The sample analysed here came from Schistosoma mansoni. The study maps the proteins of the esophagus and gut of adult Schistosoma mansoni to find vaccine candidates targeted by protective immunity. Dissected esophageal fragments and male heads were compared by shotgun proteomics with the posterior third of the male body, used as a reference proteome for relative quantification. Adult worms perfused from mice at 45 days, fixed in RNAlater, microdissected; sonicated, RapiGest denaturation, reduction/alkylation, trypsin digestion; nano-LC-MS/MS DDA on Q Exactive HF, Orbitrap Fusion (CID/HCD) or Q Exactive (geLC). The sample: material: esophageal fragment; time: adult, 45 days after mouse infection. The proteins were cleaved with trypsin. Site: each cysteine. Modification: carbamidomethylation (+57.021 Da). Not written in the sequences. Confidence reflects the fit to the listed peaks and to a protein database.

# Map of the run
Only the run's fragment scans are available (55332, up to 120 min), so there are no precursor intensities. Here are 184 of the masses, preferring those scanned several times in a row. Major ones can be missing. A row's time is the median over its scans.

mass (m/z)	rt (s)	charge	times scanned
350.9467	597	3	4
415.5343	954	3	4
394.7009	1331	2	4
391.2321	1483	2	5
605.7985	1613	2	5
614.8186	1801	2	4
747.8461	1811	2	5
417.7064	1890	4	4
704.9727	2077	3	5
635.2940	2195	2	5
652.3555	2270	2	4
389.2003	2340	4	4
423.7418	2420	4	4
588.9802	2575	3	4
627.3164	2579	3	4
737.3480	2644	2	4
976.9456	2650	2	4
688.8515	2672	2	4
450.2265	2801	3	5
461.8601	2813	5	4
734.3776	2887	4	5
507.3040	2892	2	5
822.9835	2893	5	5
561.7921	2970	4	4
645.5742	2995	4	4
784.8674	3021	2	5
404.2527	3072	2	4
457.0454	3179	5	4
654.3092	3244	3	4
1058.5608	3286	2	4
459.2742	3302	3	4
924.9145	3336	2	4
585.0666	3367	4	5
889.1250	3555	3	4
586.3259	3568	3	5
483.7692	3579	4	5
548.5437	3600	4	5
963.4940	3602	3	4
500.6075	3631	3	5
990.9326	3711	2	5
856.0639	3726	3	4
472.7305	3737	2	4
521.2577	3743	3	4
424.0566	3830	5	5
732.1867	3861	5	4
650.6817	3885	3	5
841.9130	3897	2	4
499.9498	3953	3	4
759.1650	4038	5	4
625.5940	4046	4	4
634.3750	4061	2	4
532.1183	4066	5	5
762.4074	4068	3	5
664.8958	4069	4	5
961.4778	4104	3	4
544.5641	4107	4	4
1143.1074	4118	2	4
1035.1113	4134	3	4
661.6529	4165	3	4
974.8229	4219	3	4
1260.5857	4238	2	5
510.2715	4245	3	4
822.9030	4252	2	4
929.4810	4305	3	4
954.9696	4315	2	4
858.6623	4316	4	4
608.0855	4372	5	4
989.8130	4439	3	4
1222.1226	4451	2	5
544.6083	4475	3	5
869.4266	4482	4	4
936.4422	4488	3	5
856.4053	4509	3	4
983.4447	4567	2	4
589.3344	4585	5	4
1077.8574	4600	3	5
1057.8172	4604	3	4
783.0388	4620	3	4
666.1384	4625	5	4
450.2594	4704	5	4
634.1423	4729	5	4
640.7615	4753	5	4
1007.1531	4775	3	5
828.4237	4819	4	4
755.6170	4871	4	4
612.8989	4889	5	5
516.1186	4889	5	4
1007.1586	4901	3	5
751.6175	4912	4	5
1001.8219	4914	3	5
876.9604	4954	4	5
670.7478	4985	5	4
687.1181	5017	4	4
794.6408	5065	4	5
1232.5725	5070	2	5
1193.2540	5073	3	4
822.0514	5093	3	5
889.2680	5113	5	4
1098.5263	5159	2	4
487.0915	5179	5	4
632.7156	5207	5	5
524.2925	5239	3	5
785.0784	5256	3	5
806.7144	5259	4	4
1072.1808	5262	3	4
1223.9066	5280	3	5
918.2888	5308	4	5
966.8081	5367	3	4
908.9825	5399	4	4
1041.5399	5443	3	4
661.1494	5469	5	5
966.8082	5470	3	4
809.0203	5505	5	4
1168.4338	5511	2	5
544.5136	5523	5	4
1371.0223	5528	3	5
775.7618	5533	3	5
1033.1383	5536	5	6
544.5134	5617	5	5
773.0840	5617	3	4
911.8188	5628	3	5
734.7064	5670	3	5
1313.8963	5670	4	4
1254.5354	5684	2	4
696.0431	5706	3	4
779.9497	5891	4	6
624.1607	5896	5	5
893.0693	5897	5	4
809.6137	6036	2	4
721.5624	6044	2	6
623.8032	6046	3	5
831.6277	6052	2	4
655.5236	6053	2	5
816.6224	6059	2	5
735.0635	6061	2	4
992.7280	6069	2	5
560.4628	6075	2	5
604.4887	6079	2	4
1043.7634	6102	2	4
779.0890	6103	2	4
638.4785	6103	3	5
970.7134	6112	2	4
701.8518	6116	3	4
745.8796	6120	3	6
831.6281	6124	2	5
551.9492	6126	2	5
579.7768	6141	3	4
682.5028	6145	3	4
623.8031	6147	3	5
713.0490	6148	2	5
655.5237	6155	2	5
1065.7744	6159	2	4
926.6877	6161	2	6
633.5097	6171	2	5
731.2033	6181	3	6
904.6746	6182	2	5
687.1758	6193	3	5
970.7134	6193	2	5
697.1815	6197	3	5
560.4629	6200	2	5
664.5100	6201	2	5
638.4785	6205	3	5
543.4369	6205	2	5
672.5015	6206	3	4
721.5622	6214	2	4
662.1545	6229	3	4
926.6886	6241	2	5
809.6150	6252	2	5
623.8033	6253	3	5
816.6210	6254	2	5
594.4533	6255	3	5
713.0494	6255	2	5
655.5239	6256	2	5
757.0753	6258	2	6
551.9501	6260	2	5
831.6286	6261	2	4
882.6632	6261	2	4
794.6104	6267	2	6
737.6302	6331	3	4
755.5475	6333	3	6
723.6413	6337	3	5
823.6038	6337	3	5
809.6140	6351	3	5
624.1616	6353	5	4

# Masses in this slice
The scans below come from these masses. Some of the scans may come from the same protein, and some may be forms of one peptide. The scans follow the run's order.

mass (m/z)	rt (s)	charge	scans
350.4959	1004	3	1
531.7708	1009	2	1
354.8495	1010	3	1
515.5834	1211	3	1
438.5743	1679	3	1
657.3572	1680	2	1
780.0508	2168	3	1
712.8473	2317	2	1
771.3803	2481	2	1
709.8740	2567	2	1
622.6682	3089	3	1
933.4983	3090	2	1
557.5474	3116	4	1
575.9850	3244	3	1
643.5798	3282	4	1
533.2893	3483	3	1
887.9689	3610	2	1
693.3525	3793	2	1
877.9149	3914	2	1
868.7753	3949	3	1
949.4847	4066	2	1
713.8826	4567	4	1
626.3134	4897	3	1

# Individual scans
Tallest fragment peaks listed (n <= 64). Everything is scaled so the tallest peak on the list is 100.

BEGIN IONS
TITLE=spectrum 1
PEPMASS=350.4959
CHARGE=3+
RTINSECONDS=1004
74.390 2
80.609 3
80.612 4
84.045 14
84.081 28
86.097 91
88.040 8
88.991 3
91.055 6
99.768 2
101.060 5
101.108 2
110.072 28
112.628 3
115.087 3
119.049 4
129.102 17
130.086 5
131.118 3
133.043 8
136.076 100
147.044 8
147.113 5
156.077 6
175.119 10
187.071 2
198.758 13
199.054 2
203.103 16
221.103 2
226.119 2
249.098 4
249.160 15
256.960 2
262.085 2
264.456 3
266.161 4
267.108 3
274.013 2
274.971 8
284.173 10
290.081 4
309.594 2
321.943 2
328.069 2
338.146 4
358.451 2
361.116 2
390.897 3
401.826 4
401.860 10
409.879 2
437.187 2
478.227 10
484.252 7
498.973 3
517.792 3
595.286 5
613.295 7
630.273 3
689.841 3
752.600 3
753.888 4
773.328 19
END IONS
Fragment annotation:
147.113 → y1
284.173 → y2
484.252 → y4
613.295 → y5
773.328 → y6
437.187 → b3
129.102 → y1-H2O
130.086 → y1-NH3
266.161 → y2-H2O
595.286 → y5-H2O
249.160 → a2
249.098 → int(EH-H2O)
262.085 → int(CE-CO)
267.108 → int(EH)
290.081 → int(CE)
338.146 → int(AEH)
361.116 → int(CEA)
84.045 → E-H2O immonium
84.081 → K-NH3 immonium
86.097 → L/I immonium
101.108 → K immonium
110.072 → H immonium
133.043 → C(cam) immonium
136.076 → Y immonium
Best match: YICEAEHK (confidence 99%)
Protein: Hemicentin-1 (A0A5K4FDL1)

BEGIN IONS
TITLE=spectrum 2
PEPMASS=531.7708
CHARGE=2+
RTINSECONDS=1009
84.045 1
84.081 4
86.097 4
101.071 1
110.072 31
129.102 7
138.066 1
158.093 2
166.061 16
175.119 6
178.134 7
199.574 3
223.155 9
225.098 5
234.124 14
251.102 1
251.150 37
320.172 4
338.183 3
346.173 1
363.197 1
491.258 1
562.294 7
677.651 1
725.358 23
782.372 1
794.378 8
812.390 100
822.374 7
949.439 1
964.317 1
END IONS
Fragment annotation:
175.119 → y1
363.197 → y3
491.258 → y4
562.294 → y5
725.358 → y6
812.390 → y7
251.150 → b2
338.183 → b3
158.093 → y1-NH3
346.173 → y3-NH3
794.378 → y7-H2O
320.172 → b3-H2O
223.155 → a2
225.098 → int(HS)
251.102 → int(SY)
84.045 → Q-NH3 immonium
86.097 → L/I immonium
101.071 → Q immonium
110.072 → H immonium
Best match: LHSYAQSTR (confidence 99%)
Protein: Small ribosomal subunit protein eS1 (G4M051)

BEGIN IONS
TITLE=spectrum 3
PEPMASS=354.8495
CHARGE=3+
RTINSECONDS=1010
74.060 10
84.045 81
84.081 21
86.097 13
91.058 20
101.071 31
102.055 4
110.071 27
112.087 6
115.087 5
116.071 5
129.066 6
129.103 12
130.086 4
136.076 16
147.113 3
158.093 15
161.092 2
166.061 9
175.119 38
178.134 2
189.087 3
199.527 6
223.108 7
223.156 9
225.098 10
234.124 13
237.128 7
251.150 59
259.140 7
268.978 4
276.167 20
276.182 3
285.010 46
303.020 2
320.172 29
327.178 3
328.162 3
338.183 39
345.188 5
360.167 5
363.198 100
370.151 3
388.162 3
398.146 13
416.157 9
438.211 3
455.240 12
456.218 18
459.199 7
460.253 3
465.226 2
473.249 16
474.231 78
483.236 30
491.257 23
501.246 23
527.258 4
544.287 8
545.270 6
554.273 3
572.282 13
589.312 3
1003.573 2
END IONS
The same neutral mass as scan 2, in a different charge state and at about the same time. Shared peaks include scan 2's b2, b3, y1, y3 and y4.
Fragment annotation:
175.119 → y1
276.167 → y2
363.198 → y3
491.257 → y4
251.150 → b2
338.183 → b3
501.246 → b4
572.282 → b5
158.093 → y1-NH3
259.140 → y2-NH3
345.188 → y3-H2O
473.249 → y4-H2O
474.231 → y4-NH3
237.128 → y4-H2O^2
544.287 → y5-H2O
545.270 → y5-NH3
320.172 → b3-H2O
483.236 → b4-H2O
554.273 → b5-H2O
223.156 → a2
161.092 → int(ST-CO)
189.087 → int(ST)
225.098 → int(HS)
370.151 → int(HSY-H2O)
388.162 → int(HSY)
459.199 → int(HSYA)
74.060 → T immonium
84.045 → Q-NH3 immonium
86.097 → L/I immonium
101.071 → Q immonium
110.071 → H immonium
112.087 → R-NH3 immonium
136.076 → Y immonium
Best match: LHSYAQSTR (confidence 99%)
Protein: Small ribosomal subunit protein eS1 (G4M051)

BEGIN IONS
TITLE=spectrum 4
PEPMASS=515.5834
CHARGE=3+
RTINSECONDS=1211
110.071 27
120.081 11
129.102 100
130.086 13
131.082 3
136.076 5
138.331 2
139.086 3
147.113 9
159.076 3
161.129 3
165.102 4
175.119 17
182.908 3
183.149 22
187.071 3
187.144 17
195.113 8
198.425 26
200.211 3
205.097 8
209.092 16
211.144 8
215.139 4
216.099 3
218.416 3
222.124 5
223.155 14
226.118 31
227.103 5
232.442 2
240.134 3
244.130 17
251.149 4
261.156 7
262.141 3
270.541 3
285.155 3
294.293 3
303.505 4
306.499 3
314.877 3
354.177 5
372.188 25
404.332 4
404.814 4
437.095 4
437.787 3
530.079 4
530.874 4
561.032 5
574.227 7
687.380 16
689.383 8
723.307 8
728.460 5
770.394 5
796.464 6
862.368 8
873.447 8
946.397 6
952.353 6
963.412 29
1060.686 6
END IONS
Fragment annotation:
147.113 → y1
261.156 → y2
131.082 → y2^2
862.368 → y7
963.412 → y8
244.130 → b2
372.188 → b3
129.102 → y1-H2O
130.086 → y1-NH3
946.397 → y8-NH3
226.118 → b2-H2O
227.103 → b2-NH3
354.177 → b3-H2O
110.071 → H immonium
136.076 → Y immonium
Best match: DKQPLTGYHDENK (confidence 99%)
Protein: Hemicentin-1 (A0A5K4FDL1)

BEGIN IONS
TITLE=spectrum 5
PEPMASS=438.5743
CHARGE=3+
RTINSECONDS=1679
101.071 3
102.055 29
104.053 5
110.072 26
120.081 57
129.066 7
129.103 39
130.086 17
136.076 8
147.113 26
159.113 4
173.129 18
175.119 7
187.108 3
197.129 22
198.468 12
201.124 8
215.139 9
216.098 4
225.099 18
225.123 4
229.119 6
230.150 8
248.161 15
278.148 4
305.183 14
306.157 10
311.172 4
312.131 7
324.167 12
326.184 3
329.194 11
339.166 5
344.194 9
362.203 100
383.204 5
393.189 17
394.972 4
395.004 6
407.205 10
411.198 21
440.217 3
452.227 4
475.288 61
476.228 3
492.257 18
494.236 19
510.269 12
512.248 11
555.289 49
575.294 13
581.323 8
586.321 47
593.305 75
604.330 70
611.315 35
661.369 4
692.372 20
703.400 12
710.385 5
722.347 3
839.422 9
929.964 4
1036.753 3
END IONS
Fragment annotation:
147.113 → y1
248.161 → y2
305.183 → y3
362.203 → y4
475.288 → y5
604.330 → y6
703.400 → y7
187.108 → b2
324.167 → b3
411.198 → b4
510.269 → b5
611.315 → b6
306.157 → b6^2
710.385 → b7
839.422 → b8
129.103 → y1-H2O
130.086 → y1-NH3
230.150 → y2-H2O
344.194 → y4-H2O
586.321 → y6-H2O
393.189 → b4-H2O
492.257 → b5-H2O
593.305 → b6-H2O
692.372 → b7-H2O
575.294 → b12-H2O^2
159.113 → a2
383.204 → a4
173.129 → int(VT-CO)
201.124 → int(VT)
216.098 → int(GGT)
225.099 → int(SH)
229.119 → int(VE)
312.131 → int(SHS)
102.055 → E immonium
110.072 → H immonium
Best match: VSHSVTVEIGGTK (confidence 99%)
Protein: Hemicentin-1 (A0A5K4FDL1)

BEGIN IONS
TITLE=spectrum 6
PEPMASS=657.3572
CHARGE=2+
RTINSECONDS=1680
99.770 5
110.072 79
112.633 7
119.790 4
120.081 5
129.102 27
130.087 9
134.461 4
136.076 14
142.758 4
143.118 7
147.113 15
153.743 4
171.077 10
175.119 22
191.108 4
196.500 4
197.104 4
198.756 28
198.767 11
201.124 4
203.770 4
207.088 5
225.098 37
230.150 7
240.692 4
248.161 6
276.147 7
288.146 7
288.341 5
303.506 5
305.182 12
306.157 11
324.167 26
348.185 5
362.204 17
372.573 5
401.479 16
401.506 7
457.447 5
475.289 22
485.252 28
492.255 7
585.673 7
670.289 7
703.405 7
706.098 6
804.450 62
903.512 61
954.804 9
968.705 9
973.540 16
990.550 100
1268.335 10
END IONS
Same neutral mass as scan 5, at another charge and at about the same time. The peaks in common include that scan's b3, y1, y2, y3, y4, y5 and y7.
Fragment annotation:
147.113 → y1
248.161 → y2
305.182 → y3
362.204 → y4
475.289 → y5
703.405 → y7
804.450 → y8
903.512 → y9
990.550 → y10
324.167 → b3
129.102 → y1-H2O
130.087 → y1-NH3
230.150 → y2-H2O
492.255 → b5-H2O
197.104 → int(SH-CO)
201.124 → int(VT)
207.088 → int(SH-H2O)
225.098 → int(SH)
110.072 → H immonium
Best match: VSHSVTVEIGGTK (confidence 99%)
Protein: Hemicentin-1 (A0A5K4FDL1)

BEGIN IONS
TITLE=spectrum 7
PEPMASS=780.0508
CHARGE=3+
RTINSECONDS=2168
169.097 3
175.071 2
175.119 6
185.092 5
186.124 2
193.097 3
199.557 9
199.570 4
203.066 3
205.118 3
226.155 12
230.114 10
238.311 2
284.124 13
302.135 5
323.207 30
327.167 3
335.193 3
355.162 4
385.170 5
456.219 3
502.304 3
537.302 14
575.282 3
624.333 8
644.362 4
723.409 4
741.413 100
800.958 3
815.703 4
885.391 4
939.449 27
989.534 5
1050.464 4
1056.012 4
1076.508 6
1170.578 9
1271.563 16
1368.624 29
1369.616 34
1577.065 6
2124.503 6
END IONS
Fragment annotation:
205.118 → y2
644.362 → y6
741.413 → y7
1170.578 → y10
230.114 → b3
327.167 → b4
302.135 → y3-H2O
723.409 → y7-H2O
939.449 → b10-NH3
284.124 → int(PGE)
323.207 → int(PPK)
355.162 → int(APGE)
385.170 → int(PGET)
456.219 → int(SRPD)
537.302 → int(PPKVD)
624.333 → int(PPKVDS)
Best match: SAAPGETVSRPDHYEPPKVDSV (confidence 90%)
Protein: Small ribosomal subunit protein eS1 (G4M051)

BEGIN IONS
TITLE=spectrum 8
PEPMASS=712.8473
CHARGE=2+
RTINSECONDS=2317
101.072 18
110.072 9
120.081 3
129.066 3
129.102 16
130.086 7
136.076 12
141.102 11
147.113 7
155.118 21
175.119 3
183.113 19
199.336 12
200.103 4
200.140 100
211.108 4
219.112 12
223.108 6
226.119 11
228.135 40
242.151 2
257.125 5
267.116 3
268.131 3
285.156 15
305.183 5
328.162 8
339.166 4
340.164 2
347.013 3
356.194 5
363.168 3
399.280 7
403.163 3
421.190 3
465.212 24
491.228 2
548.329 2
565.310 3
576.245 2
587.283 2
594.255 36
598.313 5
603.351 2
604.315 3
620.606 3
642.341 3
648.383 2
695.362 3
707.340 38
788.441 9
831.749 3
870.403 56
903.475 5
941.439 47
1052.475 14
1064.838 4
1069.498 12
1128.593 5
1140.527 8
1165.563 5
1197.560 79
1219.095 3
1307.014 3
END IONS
Fragment annotation:
147.113 → y1
305.183 → y3
465.212 → y4
594.255 → y5
707.340 → y6
870.403 → y7
941.439 → y8
1069.498 → y9
1140.527 → y10
1197.560 → y11
228.135 → b2
285.156 → b3
356.194 → b4
129.102 → y1-H2O
130.086 → y1-NH3
576.245 → y5-H2O
1052.475 → y9-NH3
211.108 → b2-NH3
268.131 → b3-NH3
339.166 → b4-NH3
200.140 → a2
129.066 → int(GA)
200.103 → int(AQ)
242.151 → int(IGA)
257.125 → int(GAQ)
328.162 → int(GAQA)
363.168 → int(QAY)
403.163 → int(IEC)
101.072 → Q immonium
136.076 → Y immonium
Best match: NIGAQAYIECSAK (confidence 99%)
Protein: Putative rho GTPase (G4VAJ6)

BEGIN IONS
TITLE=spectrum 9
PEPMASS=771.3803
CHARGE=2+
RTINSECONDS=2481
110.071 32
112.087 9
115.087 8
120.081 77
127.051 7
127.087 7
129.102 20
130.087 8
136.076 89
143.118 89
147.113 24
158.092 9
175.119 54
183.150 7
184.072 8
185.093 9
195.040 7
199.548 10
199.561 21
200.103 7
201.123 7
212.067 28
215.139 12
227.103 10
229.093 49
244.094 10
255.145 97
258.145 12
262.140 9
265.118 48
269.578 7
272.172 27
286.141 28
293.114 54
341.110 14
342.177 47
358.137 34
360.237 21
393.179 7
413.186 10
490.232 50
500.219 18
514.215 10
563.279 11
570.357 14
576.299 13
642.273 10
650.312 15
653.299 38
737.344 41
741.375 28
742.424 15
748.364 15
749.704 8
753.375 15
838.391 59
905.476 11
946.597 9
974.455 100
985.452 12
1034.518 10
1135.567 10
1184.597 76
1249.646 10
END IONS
Fragment annotation: none made
Best match: not identified

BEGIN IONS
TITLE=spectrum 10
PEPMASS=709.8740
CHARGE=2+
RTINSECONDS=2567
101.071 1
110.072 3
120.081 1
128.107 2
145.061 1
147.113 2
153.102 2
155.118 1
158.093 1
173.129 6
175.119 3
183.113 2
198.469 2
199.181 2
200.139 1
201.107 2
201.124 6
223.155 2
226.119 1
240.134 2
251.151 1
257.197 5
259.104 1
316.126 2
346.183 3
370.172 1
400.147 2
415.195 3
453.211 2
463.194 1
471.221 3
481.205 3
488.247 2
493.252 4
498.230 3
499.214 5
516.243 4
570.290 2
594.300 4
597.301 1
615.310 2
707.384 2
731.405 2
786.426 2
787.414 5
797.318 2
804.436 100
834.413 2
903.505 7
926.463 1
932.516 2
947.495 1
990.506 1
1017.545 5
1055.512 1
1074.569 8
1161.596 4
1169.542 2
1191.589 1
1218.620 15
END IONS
Fragment annotation:
175.119 → y1
346.183 → y3
493.252 → y4
594.300 → y5
707.384 → y6
804.436 → y7
903.505 → y8
1017.545 → y9
1074.569 → y10
1161.596 → y11
1218.620 → y12
201.124 → b2
516.243 → b6
615.310 → b7
158.093 → y1-NH3
786.426 → y7-H2O
787.414 → y7-NH3
183.113 → b2-H2O
240.134 → b3-H2O
498.230 → b6-H2O
499.214 → b6-NH3
597.301 → b7-H2O
173.129 → a2
488.247 → a6
145.061 → int(GS)
259.104 → int(SGN)
316.126 → int(GSGN)
120.081 → F immonium
Best match: VTGSGNVPLTFGNR (confidence 99%)
Protein: Hemicentin-1 (A0A5K4FDL1)

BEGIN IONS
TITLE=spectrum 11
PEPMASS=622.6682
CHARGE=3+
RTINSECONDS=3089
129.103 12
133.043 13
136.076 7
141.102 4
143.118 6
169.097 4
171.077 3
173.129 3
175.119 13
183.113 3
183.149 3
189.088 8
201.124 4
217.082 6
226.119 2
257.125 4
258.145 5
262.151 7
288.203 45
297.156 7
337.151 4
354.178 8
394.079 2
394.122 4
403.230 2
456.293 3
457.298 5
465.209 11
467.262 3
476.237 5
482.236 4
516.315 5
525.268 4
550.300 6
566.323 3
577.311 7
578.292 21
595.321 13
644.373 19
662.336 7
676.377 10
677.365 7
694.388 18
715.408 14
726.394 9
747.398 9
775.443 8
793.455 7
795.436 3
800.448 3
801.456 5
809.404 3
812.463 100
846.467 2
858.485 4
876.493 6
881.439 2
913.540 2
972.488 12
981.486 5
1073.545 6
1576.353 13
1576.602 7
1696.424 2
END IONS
Fragment annotation:
175.119 → y1
288.203 → y2
403.230 → y3
516.315 → y4
644.373 → y5
715.408 → y6
812.463 → y7
972.488 → y8
1073.545 → y9
226.119 → b2
354.178 → b3
482.236 → b4
595.321 → b5
694.388 → b6
793.455 → b7
795.436 → y7-NH3
337.151 → b3-NH3
465.209 → b4-NH3
577.311 → b5-H2O
578.292 → b5-NH3
676.377 → b6-H2O
677.365 → b6-NH3
775.443 → b7-H2O
876.493 → b8-H2O
141.102 → int(PA-CO)
169.097 → int(PA)
173.129 → int(VT-CO)
183.113 → int(VT-H2O)
201.124 → int(VT)
257.125 → int(QQ)
297.156 → int(PAQ)
467.262 → int(PQQI)
525.268 → int(PAQID)
133.043 → C(cam) immonium
Best match: QPQQIVVTCPAQIDIR (confidence 99%)
Protein: Hemicentin-1 (A0A5K4FDL1)

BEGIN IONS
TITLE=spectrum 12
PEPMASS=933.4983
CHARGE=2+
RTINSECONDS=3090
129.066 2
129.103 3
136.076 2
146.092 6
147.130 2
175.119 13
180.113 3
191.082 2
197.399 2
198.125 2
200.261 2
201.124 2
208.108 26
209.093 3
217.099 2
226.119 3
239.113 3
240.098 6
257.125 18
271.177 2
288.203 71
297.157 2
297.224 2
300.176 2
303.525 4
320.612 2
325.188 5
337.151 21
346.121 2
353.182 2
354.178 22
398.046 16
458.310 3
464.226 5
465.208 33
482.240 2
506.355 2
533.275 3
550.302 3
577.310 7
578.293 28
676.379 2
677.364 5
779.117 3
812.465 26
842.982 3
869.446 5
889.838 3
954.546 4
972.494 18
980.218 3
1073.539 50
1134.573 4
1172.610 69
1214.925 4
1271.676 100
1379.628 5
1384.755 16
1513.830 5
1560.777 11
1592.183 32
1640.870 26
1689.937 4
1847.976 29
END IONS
The same neutral mass as scan 11, at another charge and at about the same time. The peaks in common include scan 11's b2, b3, b4, y1, y2, y7, y8 and y9.
Fragment annotation:
175.119 → y1
288.203 → y2
812.465 → y7
972.494 → y8
1073.539 → y9
1172.610 → y10
1271.676 → y11
1384.755 → y12
1640.870 → y14
226.119 → b2
354.178 → b3
482.240 → b4
271.177 → y2-NH3
208.108 → b2-H2O
209.093 → b2-NH3
337.151 → b3-NH3
464.226 → b4-H2O
465.208 → b4-NH3
577.310 → b5-H2O
578.293 → b5-NH3
676.379 → b6-H2O
677.364 → b6-NH3
1134.573 → b10-NH3
1560.777 → b14-H2O
198.125 → a2
201.124 → int(VT)
257.125 → int(QQ)
297.157 → int(PAQ)
Best match: QPQQIVVTCPAQIDIR (confidence 99%)
Protein: Hemicentin-1 (A0A5K4FDL1)

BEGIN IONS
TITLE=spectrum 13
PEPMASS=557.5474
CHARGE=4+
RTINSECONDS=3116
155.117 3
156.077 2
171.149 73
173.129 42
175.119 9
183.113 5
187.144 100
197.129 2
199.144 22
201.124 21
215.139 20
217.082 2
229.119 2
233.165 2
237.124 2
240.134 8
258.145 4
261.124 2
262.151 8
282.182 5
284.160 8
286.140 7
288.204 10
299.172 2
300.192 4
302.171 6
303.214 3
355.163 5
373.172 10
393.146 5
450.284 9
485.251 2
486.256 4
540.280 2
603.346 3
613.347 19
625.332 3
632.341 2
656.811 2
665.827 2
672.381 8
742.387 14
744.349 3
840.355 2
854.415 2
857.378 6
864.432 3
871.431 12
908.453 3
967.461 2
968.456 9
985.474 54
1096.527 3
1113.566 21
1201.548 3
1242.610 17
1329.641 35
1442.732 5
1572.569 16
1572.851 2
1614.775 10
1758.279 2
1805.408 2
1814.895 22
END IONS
Fragment annotation:
303.214 → y2
450.284 → y3
613.347 → y4
742.387 → y5
871.431 → y6
985.474 → y7
1113.566 → y8
1242.610 → y9
1329.641 → y10
1442.732 → y11
1614.775 → y13
864.432 → y14^2
1814.895 → y15
199.144 → b2
300.192 → b3
967.461 → y7-H2O
968.456 → y7-NH3
656.811 → y10-NH3^2
282.182 → b3-H2O
171.149 → a2
173.129 → int(VT-CO)
183.113 → int(VT-H2O)
187.144 → int(TL-CO)
197.129 → int(TL-H2O)
201.124 → int(VT)
215.139 → int(TL)
217.082 → int(SE)
229.119 → int(DL)
240.134 → int(EK-H2O)
258.145 → int(EK)
284.160 → int(TLS-H2O)
286.140 → int(LGD)
302.171 → int(TLS)
373.172 → int(SLGD)
Best match: VVTLSLGDLSEKNEEYFRK (confidence 99%)
Protein: Small ribosomal subunit protein eS1 (G4M051)

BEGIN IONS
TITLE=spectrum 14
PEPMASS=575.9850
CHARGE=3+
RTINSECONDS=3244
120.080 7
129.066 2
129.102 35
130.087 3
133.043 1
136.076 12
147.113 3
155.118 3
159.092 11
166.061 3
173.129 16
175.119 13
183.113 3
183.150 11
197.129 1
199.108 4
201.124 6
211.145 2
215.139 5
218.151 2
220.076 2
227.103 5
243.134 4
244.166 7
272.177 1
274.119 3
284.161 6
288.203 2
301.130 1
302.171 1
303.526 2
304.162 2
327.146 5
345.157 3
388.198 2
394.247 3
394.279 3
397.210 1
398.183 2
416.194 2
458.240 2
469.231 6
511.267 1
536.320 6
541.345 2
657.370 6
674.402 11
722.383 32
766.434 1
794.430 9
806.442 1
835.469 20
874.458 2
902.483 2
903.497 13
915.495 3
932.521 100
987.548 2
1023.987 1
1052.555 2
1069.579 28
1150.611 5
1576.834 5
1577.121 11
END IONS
Fragment annotation:
175.119 → y1
288.203 → y2
536.320 → y4
722.383 → y6
835.469 → y7
932.521 → y8
1069.579 → y9
657.370 → b6
794.430 → b7
915.495 → y8-NH3
1052.555 → y9-NH3
183.113 → b2-NH3
874.458 → b8-NH3
987.548 → b9-NH3
766.434 → a7
183.150 → int(PL-CO)
211.145 → int(PL)
274.119 → int(SW)
327.146 → int(ASW-H2O)
345.157 → int(ASW)
397.210 → int(PLGE)
416.194 → int(AASW)
458.240 → int(ASWI)
120.080 → F immonium
159.092 → W immonium
Best match: KAASWIHPLGETFIR (confidence 99%)
Protein: Small ribosomal subunit protein eS1 (G4M051)

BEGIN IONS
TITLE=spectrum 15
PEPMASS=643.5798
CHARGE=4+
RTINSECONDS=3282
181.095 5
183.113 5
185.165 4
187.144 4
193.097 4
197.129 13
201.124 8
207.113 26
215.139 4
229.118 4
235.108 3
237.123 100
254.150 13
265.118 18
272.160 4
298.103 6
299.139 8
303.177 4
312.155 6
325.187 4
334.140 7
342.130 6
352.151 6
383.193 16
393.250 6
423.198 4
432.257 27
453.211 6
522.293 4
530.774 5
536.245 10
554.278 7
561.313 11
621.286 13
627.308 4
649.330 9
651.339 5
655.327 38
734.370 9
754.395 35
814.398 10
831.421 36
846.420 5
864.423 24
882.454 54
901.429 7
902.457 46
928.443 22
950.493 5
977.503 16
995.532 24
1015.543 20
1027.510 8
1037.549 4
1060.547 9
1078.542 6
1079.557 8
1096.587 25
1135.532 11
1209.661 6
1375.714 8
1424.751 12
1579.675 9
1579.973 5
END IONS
Fragment annotation:
303.177 → y2
554.278 → y4
655.327 → y5
754.395 → y6
882.454 → y7
995.532 → y8
1096.587 → y9
1209.661 → y10
1424.751 → y12
265.118 → b2
352.151 → b3
1079.557 → y9-NH3
334.140 → b3-H2O
237.123 → a2
183.113 → int(LS-H2O)
187.144 → int(LT-CO)
197.129 → int(PV)
201.124 → int(LS)
207.113 → int(SF-CO)
215.139 → int(LT)
235.108 → int(SF)
312.155 → int(PVD)
453.211 → int(DSHL)
536.245 → int(PVDSH)
649.330 → int(PVDSHL)
Best match: TYSFPVDSHLSQLTIQVTNHQR (confidence 99%)
Protein: Hemicentin-1 (A0A5K4FDL1)

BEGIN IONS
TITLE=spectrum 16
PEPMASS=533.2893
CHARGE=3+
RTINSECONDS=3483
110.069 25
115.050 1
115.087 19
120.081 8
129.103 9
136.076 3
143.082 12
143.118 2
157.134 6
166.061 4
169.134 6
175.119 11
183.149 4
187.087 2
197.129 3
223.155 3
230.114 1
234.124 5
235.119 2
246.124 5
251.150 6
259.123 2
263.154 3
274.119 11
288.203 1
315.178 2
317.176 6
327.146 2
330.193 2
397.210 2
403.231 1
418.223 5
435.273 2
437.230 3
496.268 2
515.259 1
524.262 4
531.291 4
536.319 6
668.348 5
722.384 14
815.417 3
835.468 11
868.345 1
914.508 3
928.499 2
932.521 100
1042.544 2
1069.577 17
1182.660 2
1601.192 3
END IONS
Against scan 14, this peptide measures about 128.09 Da lighter. Shared peaks include scan 14's y1, y2, y4, y6, y7, y8 and y9.
Fragment annotation:
175.119 → y1
288.203 → y2
435.273 → y3
536.319 → y4
722.384 → y6
835.468 → y7
932.521 → y8
1069.577 → y9
1182.660 → y10
143.082 → b2
230.114 → b3
914.508 → y8-H2O
115.087 → a2
223.155 → int(IH-CO)
235.119 → int(HP)
246.124 → int(SW-CO)
251.150 → int(IH)
274.119 → int(SW)
397.210 → int(PLGE)
437.230 → int(WIH)
524.262 → int(SWIH)
110.069 → H immonium
120.081 → F immonium
Best match: AASWIHPLGETFIR (confidence 99%)
Protein: Small ribosomal subunit protein eS1 (G4M051)
Probable co-eluting peptide: AIPVAVDHSNEDEIKNLFHQIDR/5 at m/z 532.87, with y3 403.231, y4 531.291, y5 668.348, y6 815.417, y7 928.499, y8 1042.544

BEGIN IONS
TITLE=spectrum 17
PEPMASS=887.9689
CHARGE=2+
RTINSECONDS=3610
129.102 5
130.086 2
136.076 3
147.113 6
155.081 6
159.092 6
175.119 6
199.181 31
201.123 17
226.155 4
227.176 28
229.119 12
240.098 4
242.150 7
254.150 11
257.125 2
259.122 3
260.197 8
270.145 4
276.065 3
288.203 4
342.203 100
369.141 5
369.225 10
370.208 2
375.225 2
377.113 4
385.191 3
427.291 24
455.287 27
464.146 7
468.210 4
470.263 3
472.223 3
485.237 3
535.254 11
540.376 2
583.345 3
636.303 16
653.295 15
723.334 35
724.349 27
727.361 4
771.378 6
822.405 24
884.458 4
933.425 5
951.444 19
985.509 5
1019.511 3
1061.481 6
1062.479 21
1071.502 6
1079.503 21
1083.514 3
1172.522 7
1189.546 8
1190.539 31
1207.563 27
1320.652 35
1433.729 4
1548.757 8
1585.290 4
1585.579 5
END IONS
Fragment annotation:
147.113 → y1
260.197 → y2
375.225 → y3
535.254 → y4
636.303 → y5
723.334 → y6
822.405 → y7
951.444 → y8
1079.503 → y9
1207.563 → y10
1320.652 → y11
1433.729 → y12
1548.757 → y13
227.176 → b2
342.203 → b3
455.287 → b4
129.102 → y1-H2O
130.086 → y1-NH3
1062.479 → y9-NH3
1189.546 → y10-H2O
1190.539 → y10-NH3
199.181 → a2
427.291 → a4
201.123 → int(ID-CO)
229.119 → int(ID)
242.150 → int(IQ)
257.125 → int(QQ)
276.065 → int(CD)
370.208 → int(IQQ)
377.113 → int(TCD)
464.146 → int(STCD)
470.263 → int(DIIQ)
485.237 → int(QQEV)
Best match: LIDIIQQEVSTCDLK (confidence 99%)
Protein: Small ribosomal subunit protein eS1 (G4M051)
Probable co-eluting peptide: ARHPFDPPSGMSQPTVENVTDDSVTLSWEPPR/4 at m/z 888.18, with y1 175.119, y3 369.225, b6 724.349, y6 771.378, y7 884.458, y8 985.509

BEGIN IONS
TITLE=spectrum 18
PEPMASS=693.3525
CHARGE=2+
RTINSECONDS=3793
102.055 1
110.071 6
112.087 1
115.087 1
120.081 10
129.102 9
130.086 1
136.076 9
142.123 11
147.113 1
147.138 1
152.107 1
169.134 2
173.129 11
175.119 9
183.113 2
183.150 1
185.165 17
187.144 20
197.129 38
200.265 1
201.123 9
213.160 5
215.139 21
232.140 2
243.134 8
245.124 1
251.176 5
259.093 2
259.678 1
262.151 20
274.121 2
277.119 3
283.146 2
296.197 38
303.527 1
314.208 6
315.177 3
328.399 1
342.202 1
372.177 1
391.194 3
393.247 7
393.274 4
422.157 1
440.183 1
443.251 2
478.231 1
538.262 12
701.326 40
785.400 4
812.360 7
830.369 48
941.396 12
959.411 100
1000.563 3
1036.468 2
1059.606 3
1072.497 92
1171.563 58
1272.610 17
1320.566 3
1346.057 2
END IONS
Fragment annotation:
175.119 → y1
262.151 → y2
391.194 → y3
538.262 → y4
701.326 → y5
830.369 → y6
959.411 → y7
1072.497 → y8
1171.563 → y9
1272.610 → y10
215.139 → b2
314.208 → b3
245.124 → y2-NH3
812.360 → y6-H2O
941.396 → y7-H2O
197.129 → b2-H2O
296.197 → b3-H2O
187.144 → a2
173.129 → int(TV-CO)
183.113 → int(TV-H2O)
185.165 → int(VI-CO)
201.123 → int(TV)
213.160 → int(VI)
243.134 → int(IE)
259.093 → int(EE)
277.119 → int(FE)
342.202 → int(VIE)
372.177 → int(IEE)
422.157 → int(EEY)
440.183 → int(EYF)
443.251 → int(TVIE)
102.055 → E immonium
112.087 → R-NH3 immonium
120.081 → F immonium
136.076 → Y immonium
Best match: ITVIEEYFESR (confidence 99%)
Protein: Hemicentin-1 (A0A5K4FDL1)

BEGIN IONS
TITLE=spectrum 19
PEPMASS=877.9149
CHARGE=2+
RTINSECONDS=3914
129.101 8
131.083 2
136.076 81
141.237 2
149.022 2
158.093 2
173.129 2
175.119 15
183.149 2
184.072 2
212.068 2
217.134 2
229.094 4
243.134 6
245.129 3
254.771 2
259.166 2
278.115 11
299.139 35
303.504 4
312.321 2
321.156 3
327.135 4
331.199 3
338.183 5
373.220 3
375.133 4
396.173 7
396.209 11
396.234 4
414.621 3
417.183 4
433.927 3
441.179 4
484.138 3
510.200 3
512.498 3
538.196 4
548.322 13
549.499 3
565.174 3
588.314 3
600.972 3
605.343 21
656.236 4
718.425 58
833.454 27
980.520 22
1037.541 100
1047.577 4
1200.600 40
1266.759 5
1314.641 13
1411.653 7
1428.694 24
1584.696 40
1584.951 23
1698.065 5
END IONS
Fragment annotation:
175.119 → y1
338.183 → y2
548.322 → y4
605.343 → y5
718.425 → y6
833.454 → y7
980.520 → y8
1037.541 → y9
1200.600 → y10
1314.641 → y11
1428.694 → y12
327.135 → b2
441.179 → b3
158.093 → y1-NH3
321.156 → y2-NH3
588.314 → y5-NH3
1411.653 → y12-NH3
538.196 → b4-NH3
299.139 → a2
229.094 → int(NN)
278.115 → int(YN)
136.076 → Y immonium
Best match: YYNNYGFDLGPLYR (confidence 99%)
Protein: Cytochrome c oxidase subunit 1 (cox1, Q9B8X8)

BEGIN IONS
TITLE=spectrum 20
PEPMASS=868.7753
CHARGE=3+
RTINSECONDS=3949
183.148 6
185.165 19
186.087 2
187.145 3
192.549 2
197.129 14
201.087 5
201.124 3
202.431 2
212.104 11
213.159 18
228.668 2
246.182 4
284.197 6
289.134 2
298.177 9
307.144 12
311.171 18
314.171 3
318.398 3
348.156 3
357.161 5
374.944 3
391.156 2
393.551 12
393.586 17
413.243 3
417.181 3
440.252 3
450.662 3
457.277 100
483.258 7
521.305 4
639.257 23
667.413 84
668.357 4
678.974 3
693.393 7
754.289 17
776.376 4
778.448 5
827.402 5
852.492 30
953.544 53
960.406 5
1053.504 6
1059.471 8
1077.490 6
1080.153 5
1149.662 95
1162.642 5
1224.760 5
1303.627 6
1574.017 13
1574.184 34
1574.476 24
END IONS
Fragment annotation:
246.182 → y2
457.277 → y4
667.413 → y6
852.492 → y8
953.544 → y9
1149.662 → y11
213.159 → b2
284.197 → b3
413.243 → b4
440.252 → y4-NH3
778.448 → y7-NH3
1077.490 → b10-H2O
185.165 → a2
186.087 → int(GQ)
197.129 → int(PV)
201.087 → int(AE)
201.124 → int(LS)
212.104 → int(PN)
298.177 → int(PVT)
311.171 → int(PNV)
314.171 → int(LAE)
348.156 → int(AEF)
357.161 → int(CPV)
483.258 → int(PVTGQ)
521.305 → int(PLPNV)
Best match: VLAEFSMDTTLSCPVTGQPLPNVK (confidence 90%)
Protein: Hemicentin-1 (A0A5K4FDL1)

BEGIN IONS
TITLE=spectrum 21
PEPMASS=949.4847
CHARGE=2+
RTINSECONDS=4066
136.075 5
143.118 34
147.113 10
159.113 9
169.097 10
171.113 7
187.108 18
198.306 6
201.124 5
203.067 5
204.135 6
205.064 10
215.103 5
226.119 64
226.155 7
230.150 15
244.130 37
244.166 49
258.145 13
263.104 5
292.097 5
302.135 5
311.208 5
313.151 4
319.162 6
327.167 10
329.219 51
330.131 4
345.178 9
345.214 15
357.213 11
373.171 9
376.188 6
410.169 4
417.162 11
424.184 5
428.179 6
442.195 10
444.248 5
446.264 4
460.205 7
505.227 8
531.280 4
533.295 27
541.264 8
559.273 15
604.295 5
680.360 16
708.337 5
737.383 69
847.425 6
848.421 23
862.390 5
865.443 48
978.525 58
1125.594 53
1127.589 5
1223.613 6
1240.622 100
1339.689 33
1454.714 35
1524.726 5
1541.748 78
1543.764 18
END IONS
Fragment annotation:
147.113 → y1
244.166 → y2
345.214 → y3
446.264 → y4
533.295 → y5
680.360 → y6
737.383 → y7
865.443 → y8
978.525 → y9
1125.594 → y10
1240.622 → y11
1339.689 → y12
1454.714 → y13
1541.748 → y14
187.108 → b2
244.130 → b3
357.213 → b4
444.248 → b5
559.273 → b6
226.155 → y2-H2O
847.425 → y8-H2O
848.421 → y8-NH3
1524.726 → y14-NH3
169.097 → b2-H2O
226.119 → b3-H2O
541.264 → b6-H2O
159.113 → a2
329.219 → a4
531.280 → a6
143.118 → int(GI-CO)
171.113 → int(GI)
201.124 → int(IS)
203.067 → int(SD)
215.103 → int(DV)
258.145 → int(SGI)
263.104 → int(DF)
302.135 → int(SDV)
330.131 → int(DVD)
345.178 → int(SGIS)
373.171 → int(GISD)
376.188 → int(DFL)
417.162 → int(SDVD)
Best match: VSGISDVDFLQGFSTTPK (confidence 99%)
Protein: Hemicentin-1 (A0A5K4FDL1)

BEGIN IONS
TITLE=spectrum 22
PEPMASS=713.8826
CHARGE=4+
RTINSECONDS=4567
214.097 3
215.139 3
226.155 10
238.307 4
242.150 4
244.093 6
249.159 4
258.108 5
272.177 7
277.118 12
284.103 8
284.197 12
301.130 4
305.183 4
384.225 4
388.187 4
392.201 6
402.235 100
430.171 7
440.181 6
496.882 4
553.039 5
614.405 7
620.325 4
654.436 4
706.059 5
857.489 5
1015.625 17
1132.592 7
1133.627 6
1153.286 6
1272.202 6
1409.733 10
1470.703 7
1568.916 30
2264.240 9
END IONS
Fragment annotation: none made
Best match: no reliable match

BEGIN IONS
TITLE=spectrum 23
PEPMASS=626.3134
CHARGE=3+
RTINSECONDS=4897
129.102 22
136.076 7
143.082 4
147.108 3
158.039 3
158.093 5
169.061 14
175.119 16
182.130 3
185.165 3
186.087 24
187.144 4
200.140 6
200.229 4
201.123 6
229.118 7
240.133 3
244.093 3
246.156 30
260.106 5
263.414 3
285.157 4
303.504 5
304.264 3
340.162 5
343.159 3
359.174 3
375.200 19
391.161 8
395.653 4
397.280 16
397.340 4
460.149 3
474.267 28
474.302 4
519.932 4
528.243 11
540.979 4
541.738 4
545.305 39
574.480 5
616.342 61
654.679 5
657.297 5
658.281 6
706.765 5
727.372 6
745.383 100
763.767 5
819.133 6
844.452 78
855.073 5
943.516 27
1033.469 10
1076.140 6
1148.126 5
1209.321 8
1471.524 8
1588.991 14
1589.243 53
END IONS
Fragment annotation:
175.119 → y1
246.156 → y2
375.200 → y3
474.267 → y4
545.305 → y5
616.342 → y6
745.383 → y7
844.452 → y8
943.516 → y9
186.087 → b2
285.157 → b3
528.243 → b5
1033.469 → b9
727.372 → y7-H2O
169.061 → b2-NH3
657.297 → b6-H2O
658.281 → b6-NH3
158.093 → a2
143.082 → int(AA)
201.123 → int(VE-CO)
229.118 → int(VE)
244.093 → int(NE)
260.106 → int(MQ)
343.159 → int(VNE)
359.174 → int(MQV)
391.161 → int(NEF)
Best match: GQVNEFMQVVEAAVEAR (confidence 99%)
Protein: Hemicentin-1 (A0A5K4FDL1)

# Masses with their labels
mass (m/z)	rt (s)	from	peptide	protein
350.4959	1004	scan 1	YICEAEHK	Hemicentin-1 (A0A5K4FDL1)
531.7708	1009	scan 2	LHSYAQSTR	Small ribosomal subunit protein eS1 (G4M051)
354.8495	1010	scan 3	LHSYAQSTR	Small ribosomal subunit protein eS1 (G4M051)
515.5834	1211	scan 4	DKQPLTGYHDENK	Hemicentin-1 (A0A5K4FDL1)
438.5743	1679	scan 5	VSHSVTVEIGGTK	Hemicentin-1 (A0A5K4FDL1)
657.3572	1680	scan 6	VSHSVTVEIGGTK	Hemicentin-1 (A0A5K4FDL1)
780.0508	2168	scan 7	SAAPGETVSRPDHYEPPKVDSV	Small ribosomal subunit protein eS1 (G4M051)
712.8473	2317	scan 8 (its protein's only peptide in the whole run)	NIGAQAYIECSAK	Putative rho GTPase (G4VAJ6) (rests on one peptide)
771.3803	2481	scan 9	unassigned	-
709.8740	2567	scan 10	VTGSGNVPLTFGNR	Hemicentin-1 (A0A5K4FDL1)
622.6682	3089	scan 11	QPQQIVVTCPAQIDIR	Hemicentin-1 (A0A5K4FDL1)
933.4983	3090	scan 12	QPQQIVVTCPAQIDIR	Hemicentin-1 (A0A5K4FDL1)
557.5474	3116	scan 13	VVTLSLGDLSEKNEEYFRK	Small ribosomal subunit protein eS1 (G4M051)
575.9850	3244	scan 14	KAASWIHPLGETFIR	Small ribosomal subunit protein eS1 (G4M051)
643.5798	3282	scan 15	TYSFPVDSHLSQLTIQVTNHQR	Hemicentin-1 (A0A5K4FDL1)
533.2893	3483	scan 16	AASWIHPLGETFIR	Small ribosomal subunit protein eS1 (G4M051)
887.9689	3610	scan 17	LIDIIQQEVSTCDLK	Small ribosomal subunit protein eS1 (G4M051)
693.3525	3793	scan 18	ITVIEEYFESR	Hemicentin-1 (A0A5K4FDL1)
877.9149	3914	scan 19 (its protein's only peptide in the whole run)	YYNNYGFDLGPLYR	cox1 (rests on one peptide)
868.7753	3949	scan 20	VLAEFSMDTTLSCPVTGQPLPNVK	Hemicentin-1 (A0A5K4FDL1)
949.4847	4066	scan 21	VSGISDVDFLQGFSTTPK	Hemicentin-1 (A0A5K4FDL1)
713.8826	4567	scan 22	unassigned	-
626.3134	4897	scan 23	GQVNEFMQVVEAAVEAR	Hemicentin-1 (A0A5K4FDL1)

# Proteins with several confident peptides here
- Scans 1, 4, 5, 6, 10, 11, 12, 15, 18, 20, 21 and 23: 10 peptides of Hemicentin-1 (A0A5K4FDL1). These scans cover residues 188-204, 220-241, 327-344, 441-456, 480-492, 630-637, 703-713, 853-876, 880-893 and 926-938 of its 4331 residues.
- Scans 2, 3, 7, 13, 14, 16 and 17: 6 peptides of Small ribosomal subunit protein eS1 (G4M051). These scans cover residues 66-84, 153-161, 169-183, 200-214 and 238-259 of its 259 residues.